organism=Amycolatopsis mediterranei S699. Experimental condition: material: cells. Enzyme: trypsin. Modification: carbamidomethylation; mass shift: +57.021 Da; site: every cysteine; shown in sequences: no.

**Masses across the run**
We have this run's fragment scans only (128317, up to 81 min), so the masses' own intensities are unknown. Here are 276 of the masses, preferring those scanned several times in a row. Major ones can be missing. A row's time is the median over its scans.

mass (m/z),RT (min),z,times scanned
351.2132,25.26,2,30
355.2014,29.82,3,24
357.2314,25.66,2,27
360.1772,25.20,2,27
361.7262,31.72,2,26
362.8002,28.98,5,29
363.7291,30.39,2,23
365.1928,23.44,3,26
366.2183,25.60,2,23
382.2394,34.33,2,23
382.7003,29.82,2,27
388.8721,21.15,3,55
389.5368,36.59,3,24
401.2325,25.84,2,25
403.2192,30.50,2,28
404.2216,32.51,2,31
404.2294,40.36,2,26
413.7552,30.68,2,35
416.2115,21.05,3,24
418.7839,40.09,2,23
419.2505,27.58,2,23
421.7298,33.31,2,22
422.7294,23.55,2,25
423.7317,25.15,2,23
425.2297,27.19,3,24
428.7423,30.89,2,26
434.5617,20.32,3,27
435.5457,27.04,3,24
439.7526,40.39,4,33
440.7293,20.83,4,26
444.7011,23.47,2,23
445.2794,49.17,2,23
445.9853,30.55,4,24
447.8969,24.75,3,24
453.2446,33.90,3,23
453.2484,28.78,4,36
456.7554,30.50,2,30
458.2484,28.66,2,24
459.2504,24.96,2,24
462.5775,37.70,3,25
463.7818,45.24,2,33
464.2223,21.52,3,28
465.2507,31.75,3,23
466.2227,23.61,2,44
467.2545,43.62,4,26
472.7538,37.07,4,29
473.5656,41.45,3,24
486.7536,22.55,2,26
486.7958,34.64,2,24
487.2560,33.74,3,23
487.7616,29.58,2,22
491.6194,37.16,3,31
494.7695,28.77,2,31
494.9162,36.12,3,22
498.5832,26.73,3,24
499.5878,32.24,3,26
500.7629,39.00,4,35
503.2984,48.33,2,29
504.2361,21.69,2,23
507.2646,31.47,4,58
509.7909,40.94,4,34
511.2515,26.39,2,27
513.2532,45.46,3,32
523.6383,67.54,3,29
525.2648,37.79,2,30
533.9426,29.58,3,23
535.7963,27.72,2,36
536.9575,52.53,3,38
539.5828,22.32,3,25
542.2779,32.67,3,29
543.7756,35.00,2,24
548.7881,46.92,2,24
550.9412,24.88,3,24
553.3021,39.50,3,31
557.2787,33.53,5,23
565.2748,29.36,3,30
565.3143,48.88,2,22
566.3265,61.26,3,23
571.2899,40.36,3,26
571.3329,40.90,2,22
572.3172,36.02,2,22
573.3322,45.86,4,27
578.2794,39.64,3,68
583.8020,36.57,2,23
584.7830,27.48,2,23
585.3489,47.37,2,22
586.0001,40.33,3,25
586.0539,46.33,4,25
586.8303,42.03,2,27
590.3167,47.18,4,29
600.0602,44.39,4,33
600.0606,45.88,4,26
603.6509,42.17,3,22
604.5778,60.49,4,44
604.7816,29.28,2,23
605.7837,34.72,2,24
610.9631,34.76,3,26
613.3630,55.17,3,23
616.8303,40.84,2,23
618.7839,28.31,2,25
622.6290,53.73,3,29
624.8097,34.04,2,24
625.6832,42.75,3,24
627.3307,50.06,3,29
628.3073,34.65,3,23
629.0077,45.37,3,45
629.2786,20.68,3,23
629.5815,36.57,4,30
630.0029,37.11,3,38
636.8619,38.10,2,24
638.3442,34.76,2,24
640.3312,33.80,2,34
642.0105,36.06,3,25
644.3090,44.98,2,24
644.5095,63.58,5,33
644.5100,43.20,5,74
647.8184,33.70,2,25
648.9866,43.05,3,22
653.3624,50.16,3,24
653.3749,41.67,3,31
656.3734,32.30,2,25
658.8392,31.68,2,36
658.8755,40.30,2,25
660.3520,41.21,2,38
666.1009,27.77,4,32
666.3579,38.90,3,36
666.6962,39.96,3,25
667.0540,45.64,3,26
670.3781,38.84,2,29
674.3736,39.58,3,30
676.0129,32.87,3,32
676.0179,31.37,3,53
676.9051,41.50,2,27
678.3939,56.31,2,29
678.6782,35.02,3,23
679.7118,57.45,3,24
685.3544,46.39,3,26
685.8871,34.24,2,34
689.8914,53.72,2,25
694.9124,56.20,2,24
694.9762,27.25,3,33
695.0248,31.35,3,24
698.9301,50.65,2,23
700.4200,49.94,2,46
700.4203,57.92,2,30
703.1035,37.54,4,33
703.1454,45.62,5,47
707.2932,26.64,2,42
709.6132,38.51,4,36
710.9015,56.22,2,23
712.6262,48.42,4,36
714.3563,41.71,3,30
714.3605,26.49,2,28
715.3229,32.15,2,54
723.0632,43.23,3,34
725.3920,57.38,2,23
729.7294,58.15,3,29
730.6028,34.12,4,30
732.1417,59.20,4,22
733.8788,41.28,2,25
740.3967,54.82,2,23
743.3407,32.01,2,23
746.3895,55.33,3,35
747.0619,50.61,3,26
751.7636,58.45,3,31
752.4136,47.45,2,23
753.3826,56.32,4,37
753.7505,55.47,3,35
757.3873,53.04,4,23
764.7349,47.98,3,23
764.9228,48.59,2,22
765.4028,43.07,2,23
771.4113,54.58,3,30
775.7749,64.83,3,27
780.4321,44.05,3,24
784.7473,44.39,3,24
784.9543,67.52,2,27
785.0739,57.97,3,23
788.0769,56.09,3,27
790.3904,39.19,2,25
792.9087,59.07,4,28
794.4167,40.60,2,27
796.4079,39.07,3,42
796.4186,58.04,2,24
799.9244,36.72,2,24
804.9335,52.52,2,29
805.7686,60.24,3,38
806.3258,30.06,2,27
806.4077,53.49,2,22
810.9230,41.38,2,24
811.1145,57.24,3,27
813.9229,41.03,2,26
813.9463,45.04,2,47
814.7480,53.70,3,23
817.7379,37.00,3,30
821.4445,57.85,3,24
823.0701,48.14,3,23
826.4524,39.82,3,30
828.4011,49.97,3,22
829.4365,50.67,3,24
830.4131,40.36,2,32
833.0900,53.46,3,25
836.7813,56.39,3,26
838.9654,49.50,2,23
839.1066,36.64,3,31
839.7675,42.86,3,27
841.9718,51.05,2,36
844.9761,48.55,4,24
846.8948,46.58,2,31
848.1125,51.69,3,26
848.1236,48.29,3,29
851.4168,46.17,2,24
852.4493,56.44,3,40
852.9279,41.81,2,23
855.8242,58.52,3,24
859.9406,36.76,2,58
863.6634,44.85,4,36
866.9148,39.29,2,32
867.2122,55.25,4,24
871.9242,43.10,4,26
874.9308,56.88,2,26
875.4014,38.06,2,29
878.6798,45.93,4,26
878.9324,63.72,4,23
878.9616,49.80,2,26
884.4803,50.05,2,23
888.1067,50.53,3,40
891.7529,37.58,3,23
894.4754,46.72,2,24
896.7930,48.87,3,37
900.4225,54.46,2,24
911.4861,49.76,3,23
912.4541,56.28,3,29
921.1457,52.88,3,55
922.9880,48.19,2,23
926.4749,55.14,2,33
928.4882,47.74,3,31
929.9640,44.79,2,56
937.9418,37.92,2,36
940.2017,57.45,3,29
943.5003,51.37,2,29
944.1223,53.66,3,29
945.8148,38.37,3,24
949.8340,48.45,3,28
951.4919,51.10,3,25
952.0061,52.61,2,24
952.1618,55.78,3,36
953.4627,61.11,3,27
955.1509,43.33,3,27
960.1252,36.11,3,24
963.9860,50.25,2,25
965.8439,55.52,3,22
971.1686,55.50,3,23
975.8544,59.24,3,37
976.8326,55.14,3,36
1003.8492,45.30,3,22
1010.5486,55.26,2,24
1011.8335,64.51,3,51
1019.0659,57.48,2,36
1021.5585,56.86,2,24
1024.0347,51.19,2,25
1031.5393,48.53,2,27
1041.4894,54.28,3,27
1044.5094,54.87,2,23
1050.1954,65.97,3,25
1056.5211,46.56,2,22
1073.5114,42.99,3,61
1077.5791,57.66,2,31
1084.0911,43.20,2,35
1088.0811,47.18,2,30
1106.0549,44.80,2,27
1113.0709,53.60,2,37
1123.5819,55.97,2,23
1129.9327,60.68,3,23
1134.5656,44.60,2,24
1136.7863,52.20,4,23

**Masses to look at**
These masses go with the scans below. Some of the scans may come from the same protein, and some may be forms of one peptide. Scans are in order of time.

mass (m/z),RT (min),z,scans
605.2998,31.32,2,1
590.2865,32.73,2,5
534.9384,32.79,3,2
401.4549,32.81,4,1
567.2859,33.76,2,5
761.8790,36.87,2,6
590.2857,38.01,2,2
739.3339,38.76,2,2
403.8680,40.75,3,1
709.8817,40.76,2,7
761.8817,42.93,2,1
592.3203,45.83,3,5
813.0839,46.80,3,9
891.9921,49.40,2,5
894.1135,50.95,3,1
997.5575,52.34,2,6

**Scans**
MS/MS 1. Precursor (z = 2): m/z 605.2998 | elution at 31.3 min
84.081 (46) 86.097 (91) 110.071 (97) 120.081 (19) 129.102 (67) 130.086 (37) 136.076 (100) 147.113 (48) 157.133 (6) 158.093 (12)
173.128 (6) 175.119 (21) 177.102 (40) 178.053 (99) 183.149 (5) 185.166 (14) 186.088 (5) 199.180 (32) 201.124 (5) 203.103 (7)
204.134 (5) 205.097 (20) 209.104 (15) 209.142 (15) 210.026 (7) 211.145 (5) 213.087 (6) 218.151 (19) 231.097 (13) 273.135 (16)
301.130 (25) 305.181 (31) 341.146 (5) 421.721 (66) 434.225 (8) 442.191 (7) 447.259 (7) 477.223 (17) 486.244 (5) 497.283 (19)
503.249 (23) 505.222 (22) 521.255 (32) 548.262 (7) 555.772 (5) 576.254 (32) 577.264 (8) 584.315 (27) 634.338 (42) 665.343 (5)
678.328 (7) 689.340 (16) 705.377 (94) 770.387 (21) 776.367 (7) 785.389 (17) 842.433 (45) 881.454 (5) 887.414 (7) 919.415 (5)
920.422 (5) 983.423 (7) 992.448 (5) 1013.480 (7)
Proposed sequence: GFYHAISESAK - 99%
Annotation:
84.081 (46) [immonium K-NH3] 86.097 (91) [immonium L/I] 110.071 (97) [immonium H] 120.081 (19) [immonium F] 129.102 (67) [y1-H2O] 130.086 (37) [y1-NH3] 136.076 (100) [immonium Y] 147.113 (48) [y1] 157.133 (6) [unknown] 158.093 (12) [unknown]
173.128 (6) [unknown] 175.119 (21) [unknown] 177.102 (40) [a2] 178.053 (99) [unknown] 183.149 (5) [unknown] 185.166 (14) [unknown] 186.088 (5) [unknown] 199.180 (32) [unknown] 201.124 (5) [y2-NH3] 203.103 (7) [unknown]
204.134 (5) [unknown] 205.097 (20) [b2] 209.104 (15) [int(HA)] 209.142 (15) [unknown] 210.026 (7) [unknown] 211.145 (5) [unknown] 213.087 (6) [unknown] 218.151 (19) [y2] 231.097 (13) [unknown] 273.135 (16) [int(YH-CO)]
301.130 (25) [int(YH)] 305.181 (31) [y3] 341.146 (5) [unknown] 421.721 (66) [y8(2+)] 434.225 (8) [y4] 442.191 (7) [unknown] 447.259 (7) [unknown] 477.223 (17) [a4] 486.244 (5) [unknown] 497.283 (19) [unknown]
503.249 (23) [y9(2+)] 505.222 (22) [b4] 521.255 (32) [y5] 548.262 (7) [a5] 555.772 (5) [unknown] 576.254 (32) [b5] 577.264 (8) [unknown] 584.315 (27) [unknown] 634.338 (42) [y6] 665.343 (5) [unknown]
678.328 (7) [unknown] 689.340 (16) [b6] 705.377 (94) [y7] 770.387 (21) [unknown] 776.367 (7) [b7] 785.389 (17) [unknown] 842.433 (45) [y8] 881.454 (5) [unknown] 887.414 (7) [b8-H2O] 919.415 (5) [unknown]
920.422 (5) [unknown] 983.423 (7) [unknown] 992.448 (5) [b9] 1013.480 (7) [unknown]

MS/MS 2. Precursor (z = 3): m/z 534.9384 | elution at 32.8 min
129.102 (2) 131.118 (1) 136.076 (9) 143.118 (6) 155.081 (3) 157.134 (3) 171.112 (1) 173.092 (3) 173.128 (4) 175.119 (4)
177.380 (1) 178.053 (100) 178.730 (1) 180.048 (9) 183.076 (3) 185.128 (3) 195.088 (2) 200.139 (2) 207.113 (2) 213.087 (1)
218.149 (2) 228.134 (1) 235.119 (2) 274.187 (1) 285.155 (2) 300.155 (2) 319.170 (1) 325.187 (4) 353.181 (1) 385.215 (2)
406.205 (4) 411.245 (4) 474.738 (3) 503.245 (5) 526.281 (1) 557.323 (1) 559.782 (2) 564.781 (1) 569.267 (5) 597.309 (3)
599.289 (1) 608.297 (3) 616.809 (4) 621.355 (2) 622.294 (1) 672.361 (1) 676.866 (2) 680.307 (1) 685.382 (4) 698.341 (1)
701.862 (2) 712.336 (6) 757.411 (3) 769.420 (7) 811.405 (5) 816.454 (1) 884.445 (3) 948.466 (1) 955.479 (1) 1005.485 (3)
Proposed sequence: EAGINLGHVDADHVR - 99%
Annotation:
129.102 (2) [unknown] 131.118 (1) [unknown] 136.076 (9) [unknown] 143.118 (6) [unknown] 155.081 (3) [unknown] 157.134 (3) [unknown] 171.112 (1) [unknown] 173.092 (3) [a2] 173.128 (4) [unknown] 175.119 (4) [y1]
177.380 (1) [unknown] 178.053 (100) [unknown] 178.730 (1) [unknown] 180.048 (9) [unknown] 183.076 (3) [b2-H2O] 185.128 (3) [unknown] 195.088 (2) [unknown] 200.139 (2) [unknown] 207.113 (2) [unknown] 213.087 (1) [unknown]
218.149 (2) [unknown] 228.134 (1) [unknown] 235.119 (2) [unknown] 274.187 (1) [y2] 285.155 (2) [int(GIN)] 300.155 (2) [unknown] 319.170 (1) [unknown] 325.187 (4) [unknown] 353.181 (1) [b4-H2O] 385.215 (2) [unknown]
406.205 (4) [y7(2+)] 411.245 (4) [y3] 474.738 (3) [y8(2+)] 503.245 (5) [y9(2+)] 526.281 (1) [unknown] 557.323 (1) [unknown] 559.782 (2) [unknown] 564.781 (1) [unknown] 569.267 (5) [unknown] 597.309 (3) [y5]
599.289 (1) [unknown] 608.297 (3) [y11-NH3(2+)] 616.809 (4) [y11(2+)] 621.355 (2) [unknown] 622.294 (1) [unknown] 672.361 (1) [unknown] 676.866 (2) [unknown] 680.307 (1) [unknown] 685.382 (4) [unknown] 698.341 (1) [unknown]
701.862 (2) [y13(2+)] 712.336 (6) [y6] 757.411 (3) [unknown] 769.420 (7) [unknown] 811.405 (5) [y7] 816.454 (1) [unknown] 884.445 (3) [unknown] 948.466 (1) [y8] 955.479 (1) [unknown] 1005.485 (3) [y9]

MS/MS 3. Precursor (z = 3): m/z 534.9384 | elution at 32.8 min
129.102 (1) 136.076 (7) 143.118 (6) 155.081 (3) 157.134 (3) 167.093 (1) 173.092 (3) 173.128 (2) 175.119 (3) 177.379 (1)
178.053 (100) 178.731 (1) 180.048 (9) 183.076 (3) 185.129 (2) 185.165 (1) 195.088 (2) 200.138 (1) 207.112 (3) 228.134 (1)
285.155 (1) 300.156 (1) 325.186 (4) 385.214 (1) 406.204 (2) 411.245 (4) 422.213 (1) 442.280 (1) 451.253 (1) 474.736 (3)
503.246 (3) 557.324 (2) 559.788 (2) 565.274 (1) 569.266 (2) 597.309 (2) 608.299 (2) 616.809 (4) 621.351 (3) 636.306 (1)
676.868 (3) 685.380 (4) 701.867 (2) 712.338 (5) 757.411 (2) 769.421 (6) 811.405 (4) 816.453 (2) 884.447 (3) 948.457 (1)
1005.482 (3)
The same precursor as scan 2 and at about the same time. The peaks in common include scan 2's y7, y7(2+), y8, y8(2+), y9, y9(2+), y11(2+) and y13(2+).
Proposed sequence: EAGINLGHVDADHVR - 99%
Annotation:
129.102 (1) [unknown] 136.076 (7) [unknown] 143.118 (6) [unknown] 155.081 (3) [unknown] 157.134 (3) [unknown] 167.093 (1) [unknown] 173.092 (3) [a2] 173.128 (2) [unknown] 175.119 (3) [y1] 177.379 (1) [unknown]
178.053 (100) [unknown] 178.731 (1) [unknown] 180.048 (9) [unknown] 183.076 (3) [b2-H2O] 185.129 (2) [unknown] 185.165 (1) [unknown] 195.088 (2) [unknown] 200.138 (1) [unknown] 207.112 (3) [unknown] 228.134 (1) [unknown]
285.155 (1) [unknown] 300.156 (1) [unknown] 325.186 (4) [unknown] 385.214 (1) [unknown] 406.204 (2) [y7(2+)] 411.245 (4) [y3] 422.213 (1) [unknown] 442.280 (1) [unknown] 451.253 (1) [unknown] 474.736 (3) [y8(2+)]
503.246 (3) [y9(2+)] 557.324 (2) [unknown] 559.788 (2) [y10(2+)] 565.274 (1) [unknown] 569.266 (2) [unknown] 597.309 (2) [y5] 608.299 (2) [y11-NH3(2+)] 616.809 (4) [y11(2+)] 621.351 (3) [unknown] 636.306 (1) [unknown]
676.868 (3) [unknown] 685.380 (4) [unknown] 701.867 (2) [y13(2+)] 712.338 (5) [y6] 757.411 (2) [unknown] 769.421 (6) [unknown] 811.405 (4) [y7] 816.453 (2) [unknown] 884.447 (3) [unknown] 948.457 (1) [y8]
1005.482 (3) [y9]

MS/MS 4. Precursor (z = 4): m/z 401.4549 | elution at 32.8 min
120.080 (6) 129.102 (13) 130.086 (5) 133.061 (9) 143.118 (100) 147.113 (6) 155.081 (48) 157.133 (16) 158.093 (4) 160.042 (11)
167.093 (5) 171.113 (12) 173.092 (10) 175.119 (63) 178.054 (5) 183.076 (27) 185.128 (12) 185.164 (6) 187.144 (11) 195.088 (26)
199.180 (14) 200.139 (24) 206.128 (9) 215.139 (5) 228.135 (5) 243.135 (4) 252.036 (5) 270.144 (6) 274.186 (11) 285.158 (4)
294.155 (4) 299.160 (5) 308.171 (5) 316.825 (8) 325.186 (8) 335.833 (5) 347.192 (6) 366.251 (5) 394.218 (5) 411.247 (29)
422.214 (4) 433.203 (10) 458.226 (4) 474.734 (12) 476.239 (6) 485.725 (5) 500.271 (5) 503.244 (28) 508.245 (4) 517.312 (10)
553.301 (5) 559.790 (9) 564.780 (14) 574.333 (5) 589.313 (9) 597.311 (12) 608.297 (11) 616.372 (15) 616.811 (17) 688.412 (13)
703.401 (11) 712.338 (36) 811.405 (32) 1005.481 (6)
Same neutral mass as scan 2, in a different charge state and at about the same time. Recurring here: that scan's y3, y5, y6, y7, y8(2+), y9, y9(2+) and y11(2+).
Proposed sequence: EAGINLGHVDADHVR - 99%
Annotation:
120.080 (6) [unknown] 129.102 (13) [unknown] 130.086 (5) [unknown] 133.061 (9) [unknown] 143.118 (100) [int(GI-CO)] 147.113 (6) [unknown] 155.081 (48) [unknown] 157.133 (16) [unknown] 158.093 (4) [y1-NH3] 160.042 (11) [unknown]
167.093 (5) [int(GH-CO)] 171.113 (12) [int(GI)] 173.092 (10) [a2] 175.119 (63) [y1] 178.054 (5) [unknown] 183.076 (27) [b2-H2O] 185.128 (12) [unknown] 185.164 (6) [unknown] 187.144 (11) [unknown] 195.088 (26) [int(GH)]
199.180 (14) [unknown] 200.139 (24) [int(IN-CO)] 206.128 (9) [y3(2+)] 215.139 (5) [unknown] 228.135 (5) [int(IN)] 243.135 (4) [unknown] 252.036 (5) [unknown] 270.144 (6) [unknown] 274.186 (11) [y2] 285.158 (4) [int(GIN)]
294.155 (4) [int(GHV)] 299.160 (5) [y5(2+)] 308.171 (5) [int(LGH)] 316.825 (8) [y8(3+)] 325.186 (8) [unknown] 335.833 (5) [y9(3+)] 347.192 (6) [unknown] 366.251 (5) [unknown] 394.218 (5) [y3-NH3] 411.247 (29) [y3]
422.214 (4) [int(NLGH)] 433.203 (10) [unknown] 458.226 (4) [unknown] 474.734 (12) [y8(2+)] 476.239 (6) [unknown] 485.725 (5) [unknown] 500.271 (5) [unknown] 503.244 (28) [y9(2+)] 508.245 (4) [unknown] 517.312 (10) [unknown]
553.301 (5) [unknown] 559.790 (9) [y10(2+)] 564.780 (14) [unknown] 574.333 (5) [unknown] 589.313 (9) [unknown] 597.311 (12) [y5] 608.297 (11) [y11-NH3(2+)] 616.372 (15) [unknown] 616.811 (17) [y11(2+)] 688.412 (13) [unknown]
703.401 (11) [unknown] 712.338 (36) [y6] 811.405 (32) [y7] 1005.481 (6) [y9]

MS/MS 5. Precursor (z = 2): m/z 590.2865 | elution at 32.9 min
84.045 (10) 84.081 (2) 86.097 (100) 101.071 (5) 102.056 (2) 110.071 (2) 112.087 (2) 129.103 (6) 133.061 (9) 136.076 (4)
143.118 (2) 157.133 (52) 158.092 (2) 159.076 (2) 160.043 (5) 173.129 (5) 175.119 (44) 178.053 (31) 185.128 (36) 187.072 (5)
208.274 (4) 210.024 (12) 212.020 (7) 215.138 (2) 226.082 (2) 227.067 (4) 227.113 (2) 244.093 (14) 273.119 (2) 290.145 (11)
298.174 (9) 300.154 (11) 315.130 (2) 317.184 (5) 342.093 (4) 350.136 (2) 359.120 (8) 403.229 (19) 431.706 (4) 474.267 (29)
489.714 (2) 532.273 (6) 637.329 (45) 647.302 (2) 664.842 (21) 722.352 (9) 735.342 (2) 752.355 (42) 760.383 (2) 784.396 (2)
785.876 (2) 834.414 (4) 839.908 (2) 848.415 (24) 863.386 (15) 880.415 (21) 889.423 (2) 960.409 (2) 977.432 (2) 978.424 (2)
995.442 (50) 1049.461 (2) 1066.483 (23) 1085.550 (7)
Proposed sequence: LADQDYALDR - 99%
Annotation:
84.045 (10) [immonium Q-NH3] 84.081 (2) [unknown] 86.097 (100) [immonium L/I] 101.071 (5) [immonium Q] 102.056 (2) [unknown] 110.071 (2) [unknown] 112.087 (2) [immonium R-NH3] 129.103 (6) [unknown] 133.061 (9) [unknown] 136.076 (4) [immonium Y]
143.118 (2) [unknown] 157.133 (52) [a2] 158.092 (2) [y1-NH3] 159.076 (2) [int(AD-CO)] 160.043 (5) [unknown] 173.129 (5) [unknown] 175.119 (44) [y1] 178.053 (31) [unknown] 185.128 (36) [b2] 187.072 (5) [int(AD)]
208.274 (4) [unknown] 210.024 (12) [unknown] 212.020 (7) [unknown] 215.138 (2) [unknown] 226.082 (2) [unknown] 227.067 (4) [unknown] 227.113 (2) [unknown] 244.093 (14) [int(DQ)] 273.119 (2) [y2-NH3] 290.145 (11) [y2]
298.174 (9) [unknown] 300.154 (11) [b3] 315.130 (2) [int(ADQ)] 317.184 (5) [unknown] 342.093 (4) [unknown] 350.136 (2) [int(DYA)] 359.120 (8) [int(DQD)] 403.229 (19) [y3] 431.706 (4) [y7-H2O(2+)] 474.267 (29) [y4]
489.714 (2) [y8-NH3(2+)] 532.273 (6) [unknown] 637.329 (45) [y5] 647.302 (2) [unknown] 664.842 (21) [unknown] 722.352 (9) [unknown] 735.342 (2) [unknown] 752.355 (42) [y6] 760.383 (2) [unknown] 784.396 (2) [unknown]
785.876 (2) [unknown] 834.414 (4) [unknown] 839.908 (2) [unknown] 848.415 (24) [unknown] 863.386 (15) [y7-NH3] 880.415 (21) [y7] 889.423 (2) [unknown] 960.409 (2) [unknown] 977.432 (2) [y8-H2O] 978.424 (2) [unknown]
995.442 (50) [y8] 1049.461 (2) [y9-NH3] 1066.483 (23) [y9] 1085.550 (7) [unknown]

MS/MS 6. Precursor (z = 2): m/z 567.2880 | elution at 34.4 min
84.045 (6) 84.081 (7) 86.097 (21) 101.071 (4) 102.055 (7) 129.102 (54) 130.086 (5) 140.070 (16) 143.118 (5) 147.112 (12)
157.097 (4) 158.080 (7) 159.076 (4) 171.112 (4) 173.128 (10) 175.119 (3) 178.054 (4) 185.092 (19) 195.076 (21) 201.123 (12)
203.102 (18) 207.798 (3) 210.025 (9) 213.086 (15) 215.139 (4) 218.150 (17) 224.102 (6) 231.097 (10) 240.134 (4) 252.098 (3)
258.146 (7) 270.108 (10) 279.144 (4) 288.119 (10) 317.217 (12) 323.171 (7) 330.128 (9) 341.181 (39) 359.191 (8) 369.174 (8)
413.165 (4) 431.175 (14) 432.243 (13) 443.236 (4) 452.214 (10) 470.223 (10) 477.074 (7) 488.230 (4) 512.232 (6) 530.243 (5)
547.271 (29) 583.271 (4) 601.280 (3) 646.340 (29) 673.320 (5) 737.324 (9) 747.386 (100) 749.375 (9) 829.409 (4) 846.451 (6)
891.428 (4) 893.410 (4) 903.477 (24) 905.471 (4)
Proposed sequence: ETGVTVDDVAK - 99%
Annotation:
84.045 (6) [immonium E-H2O] 84.081 (7) [immonium K-NH3] 86.097 (21) [unknown] 101.071 (4) [unknown] 102.055 (7) [a1] 129.102 (54) [y1-H2O] 130.086 (5) [y1-NH3] 140.070 (16) [unknown] 143.118 (5) [int(VA-CO)] 147.112 (12) [y1]
157.097 (4) [int(GV)] 158.080 (7) [unknown] 159.076 (4) [int(TG)] 171.112 (4) [int(VA)] 173.128 (10) [unknown] 175.119 (3) [unknown] 178.054 (4) [unknown] 185.092 (19) [unknown] 195.076 (21) [unknown] 201.123 (12) [y2-NH3]
203.102 (18) [a2] 207.798 (3) [unknown] 210.025 (9) [unknown] 213.086 (15) [b2-H2O] 215.139 (4) [unknown] 218.150 (17) [y2] 224.102 (6) [unknown] 231.097 (10) [b2] 240.134 (4) [int(TGV-H2O)] 252.098 (3) [unknown]
258.146 (7) [int(TGV)] 270.108 (10) [b3-H2O] 279.144 (4) [unknown] 288.119 (10) [b3] 317.217 (12) [y3] 323.171 (7) [unknown] 330.128 (9) [int(VDD)] 341.181 (39) [unknown] 359.191 (8) [int(TGVT)] 369.174 (8) [b4-H2O]
413.165 (4) [unknown] 431.175 (14) [int(TVDD)] 432.243 (13) [y4] 443.236 (4) [y9-H2O(2+)] 452.214 (10) [unknown] 470.223 (10) [b5-H2O] 477.074 (7) [unknown] 488.230 (4) [b5] 512.232 (6) [unknown] 530.243 (5) [y5-NH3]
547.271 (29) [y5] 583.271 (4) [unknown] 601.280 (3) [unknown] 646.340 (29) [y6] 673.320 (5) [unknown] 737.324 (9) [unknown] 747.386 (100) [y7] 749.375 (9) [unknown] 829.409 (4) [unknown] 846.451 (6) [y8]
891.428 (4) [unknown] 893.410 (4) [unknown] 903.477 (24) [y9] 905.471 (4) [unknown]

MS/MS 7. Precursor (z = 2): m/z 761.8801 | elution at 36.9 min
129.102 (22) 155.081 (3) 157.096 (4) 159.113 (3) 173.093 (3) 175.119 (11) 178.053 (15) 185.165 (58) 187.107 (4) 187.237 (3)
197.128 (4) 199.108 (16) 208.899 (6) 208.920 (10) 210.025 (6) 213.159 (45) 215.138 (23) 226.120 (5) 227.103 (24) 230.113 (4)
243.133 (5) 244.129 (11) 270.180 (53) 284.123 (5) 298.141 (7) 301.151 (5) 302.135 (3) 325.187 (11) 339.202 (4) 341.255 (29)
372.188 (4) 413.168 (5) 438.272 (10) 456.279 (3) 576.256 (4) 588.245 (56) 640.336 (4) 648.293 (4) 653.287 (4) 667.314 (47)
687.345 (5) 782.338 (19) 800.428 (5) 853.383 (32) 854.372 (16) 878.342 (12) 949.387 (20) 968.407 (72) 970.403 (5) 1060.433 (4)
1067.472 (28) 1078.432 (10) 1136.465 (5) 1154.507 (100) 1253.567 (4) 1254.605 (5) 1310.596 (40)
Proposed sequence: LVGVSVDADGNSAYR - 99%
Annotation:
129.102 (22) [int(VG-CO)] 155.081 (3) [unknown] 157.096 (4) [int(VG)] 159.113 (3) [int(VS-CO)] 173.093 (3) [unknown] 175.119 (11) [y1] 178.053 (15) [unknown] 185.165 (58) [a2] 187.107 (4) [int(VS)] 187.237 (3) [unknown]
197.128 (4) [unknown] 199.108 (16) [unknown] 208.899 (6) [unknown] 208.920 (10) [unknown] 210.025 (6) [unknown] 213.159 (45) [b2] 215.138 (23) [unknown] 226.120 (5) [int(GVS-H2O)] 227.103 (24) [unknown] 230.113 (4) [unknown]
243.133 (5) [unknown] 244.129 (11) [int(GVS)] 270.180 (53) [b3] 284.123 (5) [int(SVD-H2O)] 298.141 (7) [unknown] 301.151 (5) [unknown] 302.135 (3) [int(SVD)] 325.187 (11) [unknown] 339.202 (4) [unknown] 341.255 (29) [unknown]
372.188 (4) [unknown] 413.168 (5) [unknown] 438.272 (10) [b5-H2O] 456.279 (3) [b5] 576.256 (4) [unknown] 588.245 (56) [unknown] 640.336 (4) [unknown] 648.293 (4) [unknown] 653.287 (4) [unknown] 667.314 (47) [y6]
687.345 (5) [unknown] 782.338 (19) [y7] 800.428 (5) [unknown] 853.383 (32) [y8] 854.372 (16) [unknown] 878.342 (12) [unknown] 949.387 (20) [unknown] 968.407 (72) [y9] 970.403 (5) [unknown] 1060.433 (4) [unknown]
1067.472 (28) [y10] 1078.432 (10) [unknown] 1136.465 (5) [unknown] 1154.507 (100) [y11] 1253.567 (4) [y12] 1254.605 (5) [unknown] 1310.596 (40) [y13]

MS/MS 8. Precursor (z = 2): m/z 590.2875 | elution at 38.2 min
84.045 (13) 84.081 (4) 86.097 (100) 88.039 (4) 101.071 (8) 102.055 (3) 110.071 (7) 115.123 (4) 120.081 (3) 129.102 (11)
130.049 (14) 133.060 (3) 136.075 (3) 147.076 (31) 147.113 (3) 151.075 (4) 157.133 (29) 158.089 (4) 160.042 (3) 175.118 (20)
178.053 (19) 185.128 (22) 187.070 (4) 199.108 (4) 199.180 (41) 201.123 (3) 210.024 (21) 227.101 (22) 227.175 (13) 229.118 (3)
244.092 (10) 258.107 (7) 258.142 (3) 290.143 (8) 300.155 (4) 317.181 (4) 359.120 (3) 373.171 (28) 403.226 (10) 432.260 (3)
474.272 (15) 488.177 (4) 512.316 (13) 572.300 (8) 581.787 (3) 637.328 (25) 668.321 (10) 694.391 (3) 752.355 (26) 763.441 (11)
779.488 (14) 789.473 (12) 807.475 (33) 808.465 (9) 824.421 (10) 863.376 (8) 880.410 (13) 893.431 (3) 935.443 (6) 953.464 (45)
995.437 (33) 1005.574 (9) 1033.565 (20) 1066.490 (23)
The same precursor as scan 5, but 5 min later. Recurring here: scan 5's y2, y3, y4, y5, y6, y7, y8 and y9.
Proposed sequence: LADQDYALDR - 99%
Annotation:
84.045 (13) [immonium Q-NH3] 84.081 (4) [unknown] 86.097 (100) [immonium L/I] 88.039 (4) [immonium D] 101.071 (8) [immonium Q] 102.055 (3) [unknown] 110.071 (7) [unknown] 115.123 (4) [unknown] 120.081 (3) [unknown] 129.102 (11) [unknown]
130.049 (14) [unknown] 133.060 (3) [unknown] 136.075 (3) [immonium Y] 147.076 (31) [unknown] 147.113 (3) [unknown] 151.075 (4) [unknown] 157.133 (29) [a2] 158.089 (4) [unknown] 160.042 (3) [unknown] 175.118 (20) [y1]
178.053 (19) [unknown] 185.128 (22) [b2] 187.070 (4) [unknown] 199.108 (4) [unknown] 199.180 (41) [unknown] 201.123 (3) [unknown] 210.024 (21) [unknown] 227.101 (22) [unknown] 227.175 (13) [unknown] 229.118 (3) [unknown]
244.092 (10) [unknown] 258.107 (7) [unknown] 258.142 (3) [unknown] 290.143 (8) [y2] 300.155 (4) [b3] 317.181 (4) [unknown] 359.120 (3) [int(DQD)] 373.171 (28) [unknown] 403.226 (10) [y3] 432.260 (3) [unknown]
474.272 (15) [y4] 488.177 (4) [unknown] 512.316 (13) [unknown] 572.300 (8) [unknown] 581.787 (3) [unknown] 637.328 (25) [y5] 668.321 (10) [unknown] 694.391 (3) [unknown] 752.355 (26) [y6] 763.441 (11) [unknown]
779.488 (14) [unknown] 789.473 (12) [unknown] 807.475 (33) [unknown] 808.465 (9) [unknown] 824.421 (10) [unknown] 863.376 (8) [y7-NH3] 880.410 (13) [y7] 893.431 (3) [unknown] 935.443 (6) [unknown] 953.464 (45) [unknown]
995.437 (33) [y8] 1005.574 (9) [unknown] 1033.565 (20) [unknown] 1066.490 (23) [y9]
Probable second peptide in the scan: LLERPPTPEQ [z=2] - y1 147.076, b2 227.175, y3 373.171, b4 512.316, y6 668.321, b7 807.475, y7 824.421, y8 953.464, b9 1033.565

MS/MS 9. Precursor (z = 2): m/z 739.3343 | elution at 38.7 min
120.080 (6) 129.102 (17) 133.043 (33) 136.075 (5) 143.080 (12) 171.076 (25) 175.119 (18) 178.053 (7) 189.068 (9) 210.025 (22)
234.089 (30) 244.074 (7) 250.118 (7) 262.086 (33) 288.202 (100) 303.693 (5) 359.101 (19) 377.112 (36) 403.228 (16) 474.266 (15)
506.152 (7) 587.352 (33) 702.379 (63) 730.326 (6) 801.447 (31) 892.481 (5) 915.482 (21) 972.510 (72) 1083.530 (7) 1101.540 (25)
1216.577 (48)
Proposed sequence: CTDEGNVDLADLR - 99%
Annotation:
120.080 (6) [unknown] 129.102 (17) [unknown] 133.043 (33) [a1] 136.075 (5) [unknown] 143.080 (12) [unknown] 171.076 (25) [unknown] 175.119 (18) [y1] 178.053 (7) [unknown] 189.068 (9) [unknown] 210.025 (22) [unknown]
234.089 (30) [a2] 244.074 (7) [b2-H2O] 250.118 (7) [unknown] 262.086 (33) [b2] 288.202 (100) [y2] 303.693 (5) [unknown] 359.101 (19) [b3-H2O] 377.112 (36) [b3] 403.228 (16) [y3] 474.266 (15) [y4]
506.152 (7) [b4] 587.352 (33) [y5] 702.379 (63) [y6] 730.326 (6) [precursor-H2O(2+)] 801.447 (31) [y7] 892.481 (5) [unknown] 915.482 (21) [y8] 972.510 (72) [y9] 1083.530 (7) [y10-H2O] 1101.540 (25) [y10]
1216.577 (48) [y11]

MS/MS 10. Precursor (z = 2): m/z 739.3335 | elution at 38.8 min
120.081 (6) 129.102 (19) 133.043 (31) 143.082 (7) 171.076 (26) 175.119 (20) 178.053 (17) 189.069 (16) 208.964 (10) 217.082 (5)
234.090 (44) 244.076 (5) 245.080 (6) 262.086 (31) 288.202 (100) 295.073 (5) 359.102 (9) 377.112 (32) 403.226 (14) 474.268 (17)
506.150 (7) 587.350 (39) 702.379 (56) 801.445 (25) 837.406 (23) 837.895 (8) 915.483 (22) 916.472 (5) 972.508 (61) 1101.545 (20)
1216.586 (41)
Same precursor as scan 9 and at about the same time. The peaks in common include scan 9's y4, y5, y6, y7, y8, y9, y10 and y11.
Proposed sequence: CTDEGNVDLADLR - 99%
Annotation:
120.081 (6) [unknown] 129.102 (19) [unknown] 133.043 (31) [a1] 143.082 (7) [unknown] 171.076 (26) [unknown] 175.119 (20) [y1] 178.053 (17) [unknown] 189.069 (16) [unknown] 208.964 (10) [unknown] 217.082 (5) [int(TD)]
234.090 (44) [a2] 244.076 (5) [b2-H2O] 245.080 (6) [unknown] 262.086 (31) [b2] 288.202 (100) [y2] 295.073 (5) [unknown] 359.102 (9) [b3-H2O] 377.112 (32) [b3] 403.226 (14) [y3] 474.268 (17) [y4]
506.150 (7) [b4] 587.350 (39) [y5] 702.379 (56) [y6] 801.445 (25) [y7] 837.406 (23) [unknown] 837.895 (8) [unknown] 915.483 (22) [y8] 916.472 (5) [unknown] 972.508 (61) [y9] 1101.545 (20) [y10]
1216.586 (41) [y11]

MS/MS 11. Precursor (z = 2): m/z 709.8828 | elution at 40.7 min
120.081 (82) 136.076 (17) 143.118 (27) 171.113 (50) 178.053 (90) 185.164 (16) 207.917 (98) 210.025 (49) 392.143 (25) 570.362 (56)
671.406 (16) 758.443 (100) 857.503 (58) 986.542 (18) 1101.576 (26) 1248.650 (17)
Proposed sequence: VAFDEVSTPAIAAK - 99%
Annotation:
120.081 (82) [immonium F] 136.076 (17) [unknown] 143.118 (27) [a2] 171.113 (50) [b2] 178.053 (90) [unknown] 185.164 (16) [unknown] 207.917 (98) [unknown] 210.025 (49) [unknown] 392.143 (25) [int(FDE)] 570.362 (56) [y6]
671.406 (16) [y7] 758.443 (100) [y8] 857.503 (58) [y9] 986.542 (18) [y10] 1101.576 (26) [y11] 1248.650 (17) [y12]

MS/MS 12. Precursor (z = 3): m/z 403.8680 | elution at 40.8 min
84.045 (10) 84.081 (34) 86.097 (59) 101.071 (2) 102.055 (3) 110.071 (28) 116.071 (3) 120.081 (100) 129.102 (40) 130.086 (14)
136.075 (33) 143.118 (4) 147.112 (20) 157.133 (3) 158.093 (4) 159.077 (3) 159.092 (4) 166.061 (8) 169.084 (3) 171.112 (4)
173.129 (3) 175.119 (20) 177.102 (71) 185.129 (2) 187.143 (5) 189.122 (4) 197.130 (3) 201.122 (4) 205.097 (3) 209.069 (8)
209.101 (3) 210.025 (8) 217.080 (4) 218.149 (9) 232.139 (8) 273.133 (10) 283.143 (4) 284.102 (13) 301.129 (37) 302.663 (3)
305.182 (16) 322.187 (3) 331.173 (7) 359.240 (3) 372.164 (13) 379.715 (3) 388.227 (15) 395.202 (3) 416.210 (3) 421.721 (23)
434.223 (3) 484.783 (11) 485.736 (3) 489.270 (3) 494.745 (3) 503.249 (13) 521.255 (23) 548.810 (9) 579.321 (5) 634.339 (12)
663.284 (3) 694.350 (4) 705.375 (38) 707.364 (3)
Same neutral mass as scan 1, in a different charge state, but 9 min later. Shared peaks include that scan's y2, y3, y4, y5, y6, y7, y8(2+) and y9(2+).
Proposed sequence: GFYHAISESAK - 99%
Annotation:
84.045 (10) [immonium E-H2O] 84.081 (34) [immonium K-NH3] 86.097 (59) [immonium L/I] 101.071 (2) [unknown] 102.055 (3) [immonium E] 110.071 (28) [immonium H] 116.071 (3) [unknown] 120.081 (100) [immonium F] 129.102 (40) [y1-H2O] 130.086 (14) [y1-NH3]
136.075 (33) [immonium Y] 143.118 (4) [unknown] 147.112 (20) [y1] 157.133 (3) [int(AI-CO)] 158.093 (4) [unknown] 159.077 (3) [int(SA)] 159.092 (4) [unknown] 166.061 (8) [unknown] 169.084 (3) [unknown] 171.112 (4) [unknown]
173.129 (3) [unknown] 175.119 (20) [unknown] 177.102 (71) [a2] 185.129 (2) [int(AI)] 187.143 (5) [unknown] 189.122 (4) [unknown] 197.130 (3) [unknown] 201.122 (4) [y2-NH3] 205.097 (3) [b2] 209.069 (8) [unknown]
209.101 (3) [y4-NH3(2+)] 210.025 (8) [unknown] 217.080 (4) [int(SE)] 218.149 (9) [y2] 232.139 (8) [unknown] 273.133 (10) [int(YH-CO)] 283.143 (4) [unknown] 284.102 (13) [unknown] 301.129 (37) [int(YH)] 302.663 (3) [unknown]
305.182 (16) [y3] 322.187 (3) [int(HAI)] 331.173 (7) [unknown] 359.240 (3) [unknown] 372.164 (13) [int(YHA)] 379.715 (3) [unknown] 388.227 (15) [unknown] 395.202 (3) [unknown] 416.210 (3) [y4-H2O] 421.721 (23) [y8(2+)]
434.223 (3) [y4] 484.783 (11) [unknown] 485.736 (3) [unknown] 489.270 (3) [unknown] 494.745 (3) [unknown] 503.249 (13) [y9(2+)] 521.255 (23) [y5] 548.810 (9) [unknown] 579.321 (5) [unknown] 634.339 (12) [y6]
663.284 (3) [unknown] 694.350 (4) [unknown] 705.375 (38) [y7] 707.364 (3) [unknown]

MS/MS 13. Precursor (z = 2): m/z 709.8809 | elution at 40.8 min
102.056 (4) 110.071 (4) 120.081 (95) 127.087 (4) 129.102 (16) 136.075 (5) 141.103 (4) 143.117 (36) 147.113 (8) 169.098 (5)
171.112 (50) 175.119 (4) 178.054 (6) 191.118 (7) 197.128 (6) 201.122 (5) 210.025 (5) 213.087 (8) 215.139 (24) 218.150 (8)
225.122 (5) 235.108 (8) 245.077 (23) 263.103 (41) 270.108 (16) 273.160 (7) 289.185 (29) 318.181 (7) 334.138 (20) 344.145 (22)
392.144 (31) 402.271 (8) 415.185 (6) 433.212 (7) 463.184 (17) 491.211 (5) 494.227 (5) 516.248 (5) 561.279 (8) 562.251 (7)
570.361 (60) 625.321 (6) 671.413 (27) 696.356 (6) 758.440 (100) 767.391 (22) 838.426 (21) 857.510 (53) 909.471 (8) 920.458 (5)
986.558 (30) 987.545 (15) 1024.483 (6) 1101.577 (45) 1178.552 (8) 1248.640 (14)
Same precursor as scan 11 and at about the same time. The peaks in common include that scan's b2, y6, y7, y8, y9, y10, y11 and y12.
Proposed sequence: VAFDEVSTPAIAAK - 99%
Annotation:
102.056 (4) [immonium E] 110.071 (4) [unknown] 120.081 (95) [immonium F] 127.087 (4) [unknown] 129.102 (16) [y1-H2O] 136.075 (5) [unknown] 141.103 (4) [int(PA-CO)] 143.117 (36) [a2] 147.113 (8) [y1] 169.098 (5) [int(PA)]
171.112 (50) [b2] 175.119 (4) [unknown] 178.054 (6) [unknown] 191.118 (7) [unknown] 197.128 (6) [unknown] 201.122 (5) [y2-NH3] 210.025 (5) [unknown] 213.087 (8) [unknown] 215.139 (24) [unknown] 218.150 (8) [y2]
225.122 (5) [unknown] 235.108 (8) [int(FD-CO)] 245.077 (23) [int(DE)] 263.103 (41) [int(FD)] 270.108 (16) [unknown] 273.160 (7) [unknown] 289.185 (29) [y3] 318.181 (7) [b3] 334.138 (20) [int(AFD)] 344.145 (22) [int(DEV)]
392.144 (31) [int(FDE)] 402.271 (8) [y4] 415.185 (6) [unknown] 433.212 (7) [b4] 463.184 (17) [int(AFDE)] 491.211 (5) [int(FDEV)] 494.227 (5) [unknown] 516.248 (5) [unknown] 561.279 (8) [unknown] 562.251 (7) [b5]
570.361 (60) [y6] 625.321 (6) [unknown] 671.413 (27) [y7] 696.356 (6) [unknown] 758.440 (100) [y8] 767.391 (22) [unknown] 838.426 (21) [unknown] 857.510 (53) [y9] 909.471 (8) [unknown] 920.458 (5) [unknown]
986.558 (30) [y10] 987.545 (15) [unknown] 1024.483 (6) [unknown] 1101.577 (45) [y11] 1178.552 (8) [unknown] 1248.640 (14) [y12]
Probable second peptide in the scan: ELGPDAAAAFTETK [z=2] - y5 625.321, y6 696.356, y7 767.391, y8 838.426, y9 909.471

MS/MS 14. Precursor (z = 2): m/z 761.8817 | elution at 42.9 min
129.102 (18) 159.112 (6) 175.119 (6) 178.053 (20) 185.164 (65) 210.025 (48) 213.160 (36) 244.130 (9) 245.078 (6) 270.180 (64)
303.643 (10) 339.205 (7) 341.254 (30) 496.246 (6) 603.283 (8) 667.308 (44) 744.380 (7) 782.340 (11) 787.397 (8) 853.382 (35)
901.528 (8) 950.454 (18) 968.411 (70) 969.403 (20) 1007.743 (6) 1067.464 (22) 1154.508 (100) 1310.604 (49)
The same precursor as scan 7, but 6 min later. Recurring here: that scan's y1, y6, y7, y8, y9, y10, y11 and y13.
Proposed sequence: LVGVSVDADGNSAYR - 99%
Annotation:
129.102 (18) [unknown] 159.112 (6) [unknown] 175.119 (6) [y1] 178.053 (20) [unknown] 185.164 (65) [a2] 210.025 (48) [unknown] 213.160 (36) [b2] 244.130 (9) [int(GVS)] 245.078 (6) [unknown] 270.180 (64) [b3]
303.643 (10) [unknown] 339.205 (7) [unknown] 341.254 (30) [unknown] 496.246 (6) [y4] 603.283 (8) [unknown] 667.308 (44) [y6] 744.380 (7) [unknown] 782.340 (11) [y7] 787.397 (8) [unknown] 853.382 (35) [y8]
901.528 (8) [unknown] 950.454 (18) [unknown] 968.411 (70) [y9] 969.403 (20) [unknown] 1007.743 (6) [unknown] 1067.464 (22) [y10] 1154.508 (100) [y11] 1310.604 (49) [y13]

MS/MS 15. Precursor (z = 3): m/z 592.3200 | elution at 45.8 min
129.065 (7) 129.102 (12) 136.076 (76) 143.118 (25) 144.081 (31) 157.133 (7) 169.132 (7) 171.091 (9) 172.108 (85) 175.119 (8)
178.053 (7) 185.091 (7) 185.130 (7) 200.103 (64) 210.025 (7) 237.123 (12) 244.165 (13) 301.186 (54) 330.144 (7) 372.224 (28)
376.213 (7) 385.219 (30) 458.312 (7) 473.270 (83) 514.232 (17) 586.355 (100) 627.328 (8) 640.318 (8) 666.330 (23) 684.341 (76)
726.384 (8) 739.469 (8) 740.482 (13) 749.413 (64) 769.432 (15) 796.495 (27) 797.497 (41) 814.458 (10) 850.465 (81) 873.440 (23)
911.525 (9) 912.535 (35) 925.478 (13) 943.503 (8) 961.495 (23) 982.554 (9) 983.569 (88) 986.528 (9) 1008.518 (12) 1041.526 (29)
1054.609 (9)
Proposed sequence: AGFHTLGLQTYLTAGPK - 99%
Annotation:
129.065 (7) [b2] 129.102 (12) [y1-H2O] 136.076 (76) [immonium Y] 143.118 (25) [unknown] 144.081 (31) [unknown] 157.133 (7) [unknown] 169.132 (7) [unknown] 171.091 (9) [unknown] 172.108 (85) [unknown] 175.119 (8) [unknown]
178.053 (7) [unknown] 185.091 (7) [unknown] 185.130 (7) [unknown] 200.103 (64) [unknown] 210.025 (7) [unknown] 237.123 (12) [unknown] 244.165 (13) [y2] 301.186 (54) [y3] 330.144 (7) [unknown] 372.224 (28) [y4]
376.213 (7) [unknown] 385.219 (30) [unknown] 458.312 (7) [unknown] 473.270 (83) [y5] 514.232 (17) [b5] 586.355 (100) [y6] 627.328 (8) [b6] 640.318 (8) [unknown] 666.330 (23) [b7-H2O] 684.341 (76) [b7]
726.384 (8) [unknown] 739.469 (8) [unknown] 740.482 (13) [unknown] 749.413 (64) [y7] 769.432 (15) [unknown] 796.495 (27) [unknown] 797.497 (41) [unknown] 814.458 (10) [unknown] 850.465 (81) [y8] 873.440 (23) [unknown]
911.525 (9) [unknown] 912.535 (35) [unknown] 925.478 (13) [b9] 943.503 (8) [unknown] 961.495 (23) [y9-NH3] 982.554 (9) [unknown] 983.569 (88) [unknown] 986.528 (9) [unknown] 1008.518 (12) [b10-H2O] 1041.526 (29) [unknown]
1054.609 (9) [unknown]

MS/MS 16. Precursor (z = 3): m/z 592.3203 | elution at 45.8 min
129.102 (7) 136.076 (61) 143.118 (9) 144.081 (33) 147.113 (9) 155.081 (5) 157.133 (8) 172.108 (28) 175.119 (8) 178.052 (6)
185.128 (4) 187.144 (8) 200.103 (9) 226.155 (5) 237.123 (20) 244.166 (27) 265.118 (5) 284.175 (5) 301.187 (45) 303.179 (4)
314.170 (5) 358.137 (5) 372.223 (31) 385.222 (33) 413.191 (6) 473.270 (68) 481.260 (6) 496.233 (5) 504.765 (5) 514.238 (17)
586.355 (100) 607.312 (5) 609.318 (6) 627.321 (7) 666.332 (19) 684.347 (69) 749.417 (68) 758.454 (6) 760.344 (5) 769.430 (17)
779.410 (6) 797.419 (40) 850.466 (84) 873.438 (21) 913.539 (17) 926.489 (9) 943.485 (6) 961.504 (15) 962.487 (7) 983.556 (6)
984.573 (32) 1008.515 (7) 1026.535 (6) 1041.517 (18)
Same precursor as scan 15 and at about the same time. Shared peaks include scan 15's b7, y2, y3, y4, y5, y6, y7 and y8.
Proposed sequence: AGFHTLGLQTYLTAGPK - 99%
Annotation:
129.102 (7) [y1-H2O] 136.076 (61) [immonium Y] 143.118 (9) [unknown] 144.081 (33) [unknown] 147.113 (9) [y1] 155.081 (5) [int(GP)] 157.133 (8) [unknown] 172.108 (28) [unknown] 175.119 (8) [unknown] 178.052 (6) [unknown]
185.128 (4) [unknown] 187.144 (8) [unknown] 200.103 (9) [unknown] 226.155 (5) [y2-H2O] 237.123 (20) [int(TY-CO)] 244.166 (27) [y2] 265.118 (5) [int(TY)] 284.175 (5) [unknown] 301.187 (45) [y3] 303.179 (4) [unknown]
314.170 (5) [b6(2+)] 358.137 (5) [unknown] 372.223 (31) [y4] 385.222 (33) [unknown] 413.191 (6) [b4] 473.270 (68) [y5] 481.260 (6) [unknown] 496.233 (5) [b5-H2O] 504.765 (5) [b10-H2O(2+)] 514.238 (17) [b5]
586.355 (100) [y6] 607.312 (5) [unknown] 609.318 (6) [b6-H2O] 627.321 (7) [b6] 666.332 (19) [b7-H2O] 684.347 (69) [b7] 749.417 (68) [y7] 758.454 (6) [unknown] 760.344 (5) [unknown] 769.430 (17) [a8]
779.410 (6) [b8-H2O] 797.419 (40) [b8] 850.466 (84) [y8] 873.438 (21) [unknown] 913.539 (17) [unknown] 926.489 (9) [unknown] 943.485 (6) [unknown] 961.504 (15) [y9-NH3] 962.487 (7) [unknown] 983.556 (6) [unknown]
984.573 (32) [unknown] 1008.515 (7) [b10-H2O] 1026.535 (6) [b10] 1041.517 (18) [unknown]

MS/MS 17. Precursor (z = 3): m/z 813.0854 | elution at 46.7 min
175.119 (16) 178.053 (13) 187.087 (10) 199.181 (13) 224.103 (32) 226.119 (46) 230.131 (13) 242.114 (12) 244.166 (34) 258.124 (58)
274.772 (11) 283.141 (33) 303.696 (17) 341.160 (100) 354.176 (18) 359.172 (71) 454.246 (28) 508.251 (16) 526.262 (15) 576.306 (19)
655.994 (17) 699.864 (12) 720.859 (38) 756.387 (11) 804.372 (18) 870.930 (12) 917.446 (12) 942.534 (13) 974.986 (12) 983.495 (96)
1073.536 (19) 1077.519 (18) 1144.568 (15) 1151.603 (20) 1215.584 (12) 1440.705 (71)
Proposed sequence: AWTIPQGATAPQAAGVIHTDFER - 90%
Annotation:
175.119 (16) [y1] 178.053 (13) [unknown] 187.087 (10) [unknown] 199.181 (13) [unknown] 224.103 (32) [unknown] 226.119 (46) [y3(2+)] 230.131 (13) [a2] 242.114 (12) [unknown] 244.166 (34) [unknown] 258.124 (58) [b2]
274.772 (11) [unknown] 283.141 (33) [int(PQG)] 303.696 (17) [unknown] 341.160 (100) [b3-H2O] 354.176 (18) [int(PQGA)] 359.172 (71) [b3] 454.246 (28) [b4-H2O] 508.251 (16) [unknown] 526.262 (15) [int(PQGATA)] 576.306 (19) [unknown]
655.994 (17) [unknown] 699.864 (12) [unknown] 720.859 (38) [y13(2+)] 756.387 (11) [y14(2+)] 804.372 (18) [y6] 870.930 (12) [y17(2+)] 917.446 (12) [y7] 942.534 (13) [unknown] 974.986 (12) [y19-NH3(2+)] 983.495 (96) [y19(2+)]
1073.536 (19) [y9] 1077.519 (18) [b11-NH3] 1144.568 (15) [y10] 1151.603 (20) [unknown] 1215.584 (12) [unknown] 1440.705 (71) [y13]

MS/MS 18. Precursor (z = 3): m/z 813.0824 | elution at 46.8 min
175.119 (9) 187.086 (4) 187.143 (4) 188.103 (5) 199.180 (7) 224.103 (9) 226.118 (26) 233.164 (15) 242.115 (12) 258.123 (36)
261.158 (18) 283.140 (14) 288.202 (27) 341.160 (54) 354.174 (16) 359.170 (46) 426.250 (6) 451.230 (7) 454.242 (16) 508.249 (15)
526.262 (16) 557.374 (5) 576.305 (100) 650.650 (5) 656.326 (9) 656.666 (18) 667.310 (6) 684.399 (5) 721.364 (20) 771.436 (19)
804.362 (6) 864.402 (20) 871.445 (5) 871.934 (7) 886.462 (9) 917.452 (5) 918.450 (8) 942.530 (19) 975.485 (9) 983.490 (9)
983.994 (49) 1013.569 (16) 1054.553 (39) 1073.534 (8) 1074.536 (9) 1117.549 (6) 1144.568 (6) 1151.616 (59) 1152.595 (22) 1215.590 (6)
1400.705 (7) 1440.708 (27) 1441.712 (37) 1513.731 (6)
The same precursor as scan 17 and at about the same time. Recurring here: that scan's y1, y3(2+), y6, y7, y9, y10, y13 and y19(2+).
Proposed sequence: AWTIPQGATAPQAAGVIHTDFER - 99%
Annotation:
175.119 (9) [y1] 187.086 (4) [unknown] 187.143 (4) [unknown] 188.103 (5) [unknown] 199.180 (7) [unknown] 224.103 (9) [unknown] 226.118 (26) [y3(2+)] 233.164 (15) [unknown] 242.115 (12) [unknown] 258.123 (36) [b2]
261.158 (18) [unknown] 283.140 (14) [int(PQG)] 288.202 (27) [unknown] 341.160 (54) [b3-H2O] 354.174 (16) [int(PQGA)] 359.170 (46) [b3] 426.250 (6) [unknown] 451.230 (7) [y3] 454.242 (16) [b4-H2O] 508.249 (15) [unknown]
526.262 (16) [int(PQGATA)] 557.374 (5) [unknown] 576.305 (100) [unknown] 650.650 (5) [unknown] 656.326 (9) [unknown] 656.666 (18) [unknown] 667.310 (6) [y5] 684.399 (5) [unknown] 721.364 (20) [unknown] 771.436 (19) [unknown]
804.362 (6) [y6] 864.402 (20) [unknown] 871.445 (5) [unknown] 871.934 (7) [unknown] 886.462 (9) [unknown] 917.452 (5) [y7] 918.450 (8) [unknown] 942.530 (19) [unknown] 975.485 (9) [unknown] 983.490 (9) [y19(2+)]
983.994 (49) [unknown] 1013.569 (16) [unknown] 1054.553 (39) [unknown] 1073.534 (8) [y9] 1074.536 (9) [y9 13C] 1117.549 (6) [unknown] 1144.568 (6) [y10] 1151.616 (59) [unknown] 1152.595 (22) [unknown] 1215.590 (6) [unknown]
1400.705 (7) [unknown] 1440.708 (27) [y13] 1441.712 (37) [y13 13C] 1513.731 (6) [unknown]
Probable second peptide in the scan: FLTNPPADSPLADIR [z=2] - b2 261.158, y2 288.202, y6 684.399, y7 771.436, y8 886.462, y10 1054.553

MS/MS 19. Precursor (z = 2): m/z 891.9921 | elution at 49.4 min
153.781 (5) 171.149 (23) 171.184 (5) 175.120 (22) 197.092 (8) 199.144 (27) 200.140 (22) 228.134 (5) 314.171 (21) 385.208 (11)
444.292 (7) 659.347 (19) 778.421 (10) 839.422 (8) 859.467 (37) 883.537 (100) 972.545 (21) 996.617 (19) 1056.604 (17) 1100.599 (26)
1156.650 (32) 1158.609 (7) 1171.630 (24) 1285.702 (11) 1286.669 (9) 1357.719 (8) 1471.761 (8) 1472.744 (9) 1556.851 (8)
Proposed sequence: VVLDAECLPQTIAVVR - 99%
Annotation:
153.781 (5) [unknown] 171.149 (23) [a2] 171.184 (5) [unknown] 175.120 (22) [y1] 197.092 (8) [unknown] 199.144 (27) [b2] 200.140 (22) [unknown] 228.134 (5) [unknown] 314.171 (21) [unknown] 385.208 (11) [unknown]
444.292 (7) [y4] 659.347 (19) [unknown] 778.421 (10) [unknown] 839.422 (8) [unknown] 859.467 (37) [unknown] 883.537 (100) [y8] 972.545 (21) [unknown] 996.617 (19) [y9] 1056.604 (17) [unknown] 1100.599 (26) [unknown]
1156.650 (32) [y10] 1158.609 (7) [unknown] 1171.630 (24) [unknown] 1285.702 (11) [y11] 1286.669 (9) [unknown] 1357.719 (8) [unknown] 1471.761 (8) [y13] 1472.744 (9) [unknown] 1556.851 (8) [unknown]

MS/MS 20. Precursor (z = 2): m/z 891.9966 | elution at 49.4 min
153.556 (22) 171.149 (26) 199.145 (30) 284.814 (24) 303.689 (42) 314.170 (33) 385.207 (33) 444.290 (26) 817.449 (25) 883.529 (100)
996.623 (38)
The same precursor as scan 19 and at about the same time. Recurring here: scan 19's b2, y4, y8 and y9.
Proposed sequence: VVLDAECLPQTIAVVR - 90%
Annotation:
153.556 (22) [unknown] 171.149 (26) [a2] 199.145 (30) [b2] 284.814 (24) [unknown] 303.689 (42) [unknown] 314.170 (33) [unknown] 385.207 (33) [unknown] 444.290 (26) [y4] 817.449 (25) [unknown] 883.529 (100) [y8]
996.623 (38) [y9]

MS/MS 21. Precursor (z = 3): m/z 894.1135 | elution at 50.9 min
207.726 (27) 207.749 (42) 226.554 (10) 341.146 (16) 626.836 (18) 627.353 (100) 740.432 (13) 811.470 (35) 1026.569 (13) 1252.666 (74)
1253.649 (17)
Proposed sequence: AFGVDEDIQDGPALPENTALPNGLAR - 60%
Annotation:
207.726 (27) [unknown] 207.749 (42) [unknown] 226.554 (10) [unknown] 341.146 (16) [int(PEN)] 626.836 (18) [y12(2+)] 627.353 (100) [y6] 740.432 (13) [y7] 811.470 (35) [y8] 1026.569 (13) [y10] 1252.666 (74) [y12]
1253.649 (17) [unknown]

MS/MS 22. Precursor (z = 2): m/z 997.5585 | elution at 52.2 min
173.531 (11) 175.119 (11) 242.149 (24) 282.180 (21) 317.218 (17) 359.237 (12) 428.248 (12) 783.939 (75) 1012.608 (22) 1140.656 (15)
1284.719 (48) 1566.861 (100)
Proposed sequence: VSLQPNAGSQGELAGLLAIR - 90%
Annotation:
173.531 (11) [unknown] 175.119 (11) [y1] 242.149 (24) [int(LQ)] 282.180 (21) [b3-H2O] 317.218 (17) [unknown] 359.237 (12) [y3] 428.248 (12) [b4] 783.939 (75) [y16(2+)] 1012.608 (22) [y10] 1140.656 (15) [y11]
1284.719 (48) [y13] 1566.861 (100) [y16]

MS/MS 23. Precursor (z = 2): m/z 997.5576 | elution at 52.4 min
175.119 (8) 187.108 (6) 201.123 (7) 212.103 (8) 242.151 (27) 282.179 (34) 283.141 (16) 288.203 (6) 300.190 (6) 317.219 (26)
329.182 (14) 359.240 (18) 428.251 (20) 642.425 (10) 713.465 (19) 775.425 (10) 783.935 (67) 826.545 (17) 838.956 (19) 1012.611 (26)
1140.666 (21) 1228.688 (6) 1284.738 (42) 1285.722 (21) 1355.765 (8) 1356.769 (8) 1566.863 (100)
The same precursor as scan 22 and at about the same time. Shared peaks include that scan's b4, y1, y3, y10, y11, y13, y16 and y16(2+).
Proposed sequence: VSLQPNAGSQGELAGLLAIR - 99%
Annotation:
175.119 (8) [y1] 187.108 (6) [b2] 201.123 (7) [int(SL)] 212.103 (8) [int(PN)] 242.151 (27) [int(LQ)] 282.179 (34) [b3-H2O] 283.141 (16) [int(PNA)] 288.203 (6) [y2] 300.190 (6) [b3] 317.219 (26) [unknown]
329.182 (14) [int(SLQ)] 359.240 (18) [y3] 428.251 (20) [b4] 642.425 (10) [y6] 713.465 (19) [y7] 775.425 (10) [y16-NH3(2+)] 783.935 (67) [y16(2+)] 826.545 (17) [y8] 838.956 (19) [y17-H2O(2+)] 1012.611 (26) [y10]
1140.666 (21) [y11] 1228.688 (6) [unknown] 1284.738 (42) [y13] 1285.722 (21) [unknown] 1355.765 (8) [y14] 1356.769 (8) [y14 13C] 1566.863 (100) [y16]

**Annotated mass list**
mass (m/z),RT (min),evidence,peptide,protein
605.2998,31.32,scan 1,GFYHAISESAK,gcvP
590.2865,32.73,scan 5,LADQDYALDR,gcvP
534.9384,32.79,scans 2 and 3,EAGINLGHVDADHVR,gcvP
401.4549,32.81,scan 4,EAGINLGHVDADHVR,gcvP
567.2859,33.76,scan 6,ETGVTVDDVAK,gcvP
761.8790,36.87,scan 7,LVGVSVDADGNSAYR,gcvP
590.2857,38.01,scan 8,LADQDYALDR,gcvP
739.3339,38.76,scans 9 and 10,CTDEGNVDLADLR,gcvP
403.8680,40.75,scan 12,GFYHAISESAK,gcvP
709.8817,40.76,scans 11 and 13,VAFDEVSTPAIAAK,gcvP
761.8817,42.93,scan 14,LVGVSVDADGNSAYR,gcvP
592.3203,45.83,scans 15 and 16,AGFHTLGLQTYLTAGPK,ychF
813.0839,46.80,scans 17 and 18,AWTIPQGATAPQAAGVIHTDFER,ychF
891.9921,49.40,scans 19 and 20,VVLDAECLPQTIAVVR,gcvP
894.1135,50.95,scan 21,AFGVDEDIQDGPALPENTALPNGLAR (uncertain),"gcvP, if the peptide is right"
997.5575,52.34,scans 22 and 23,VSLQPNAGSQGELAGLLAIR,gcvP

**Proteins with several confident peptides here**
- Scans 1, 2, 3, 4, 5, 6, 7, 8, 9, 10, 11, 12, 13, 14, 19, 20, 22 and 23: 9 peptides of Glycine dehydrogenase (decarboxylating) (gcvP, A0A9R0NTK0). These scans cover residues 144-159, 200-210, 274-288, 381-409, 464-473, 534-553, 593-605 and 794-804 of its 929 residues. Scan 21 may belong here too.
- Scans 15, 16, 17 and 18: 2 peptides of Ribosome-binding ATPase YchF (ychF, A0A9R0P5J1). These scans cover residues 269-285 and 289-311 of its 360 residues.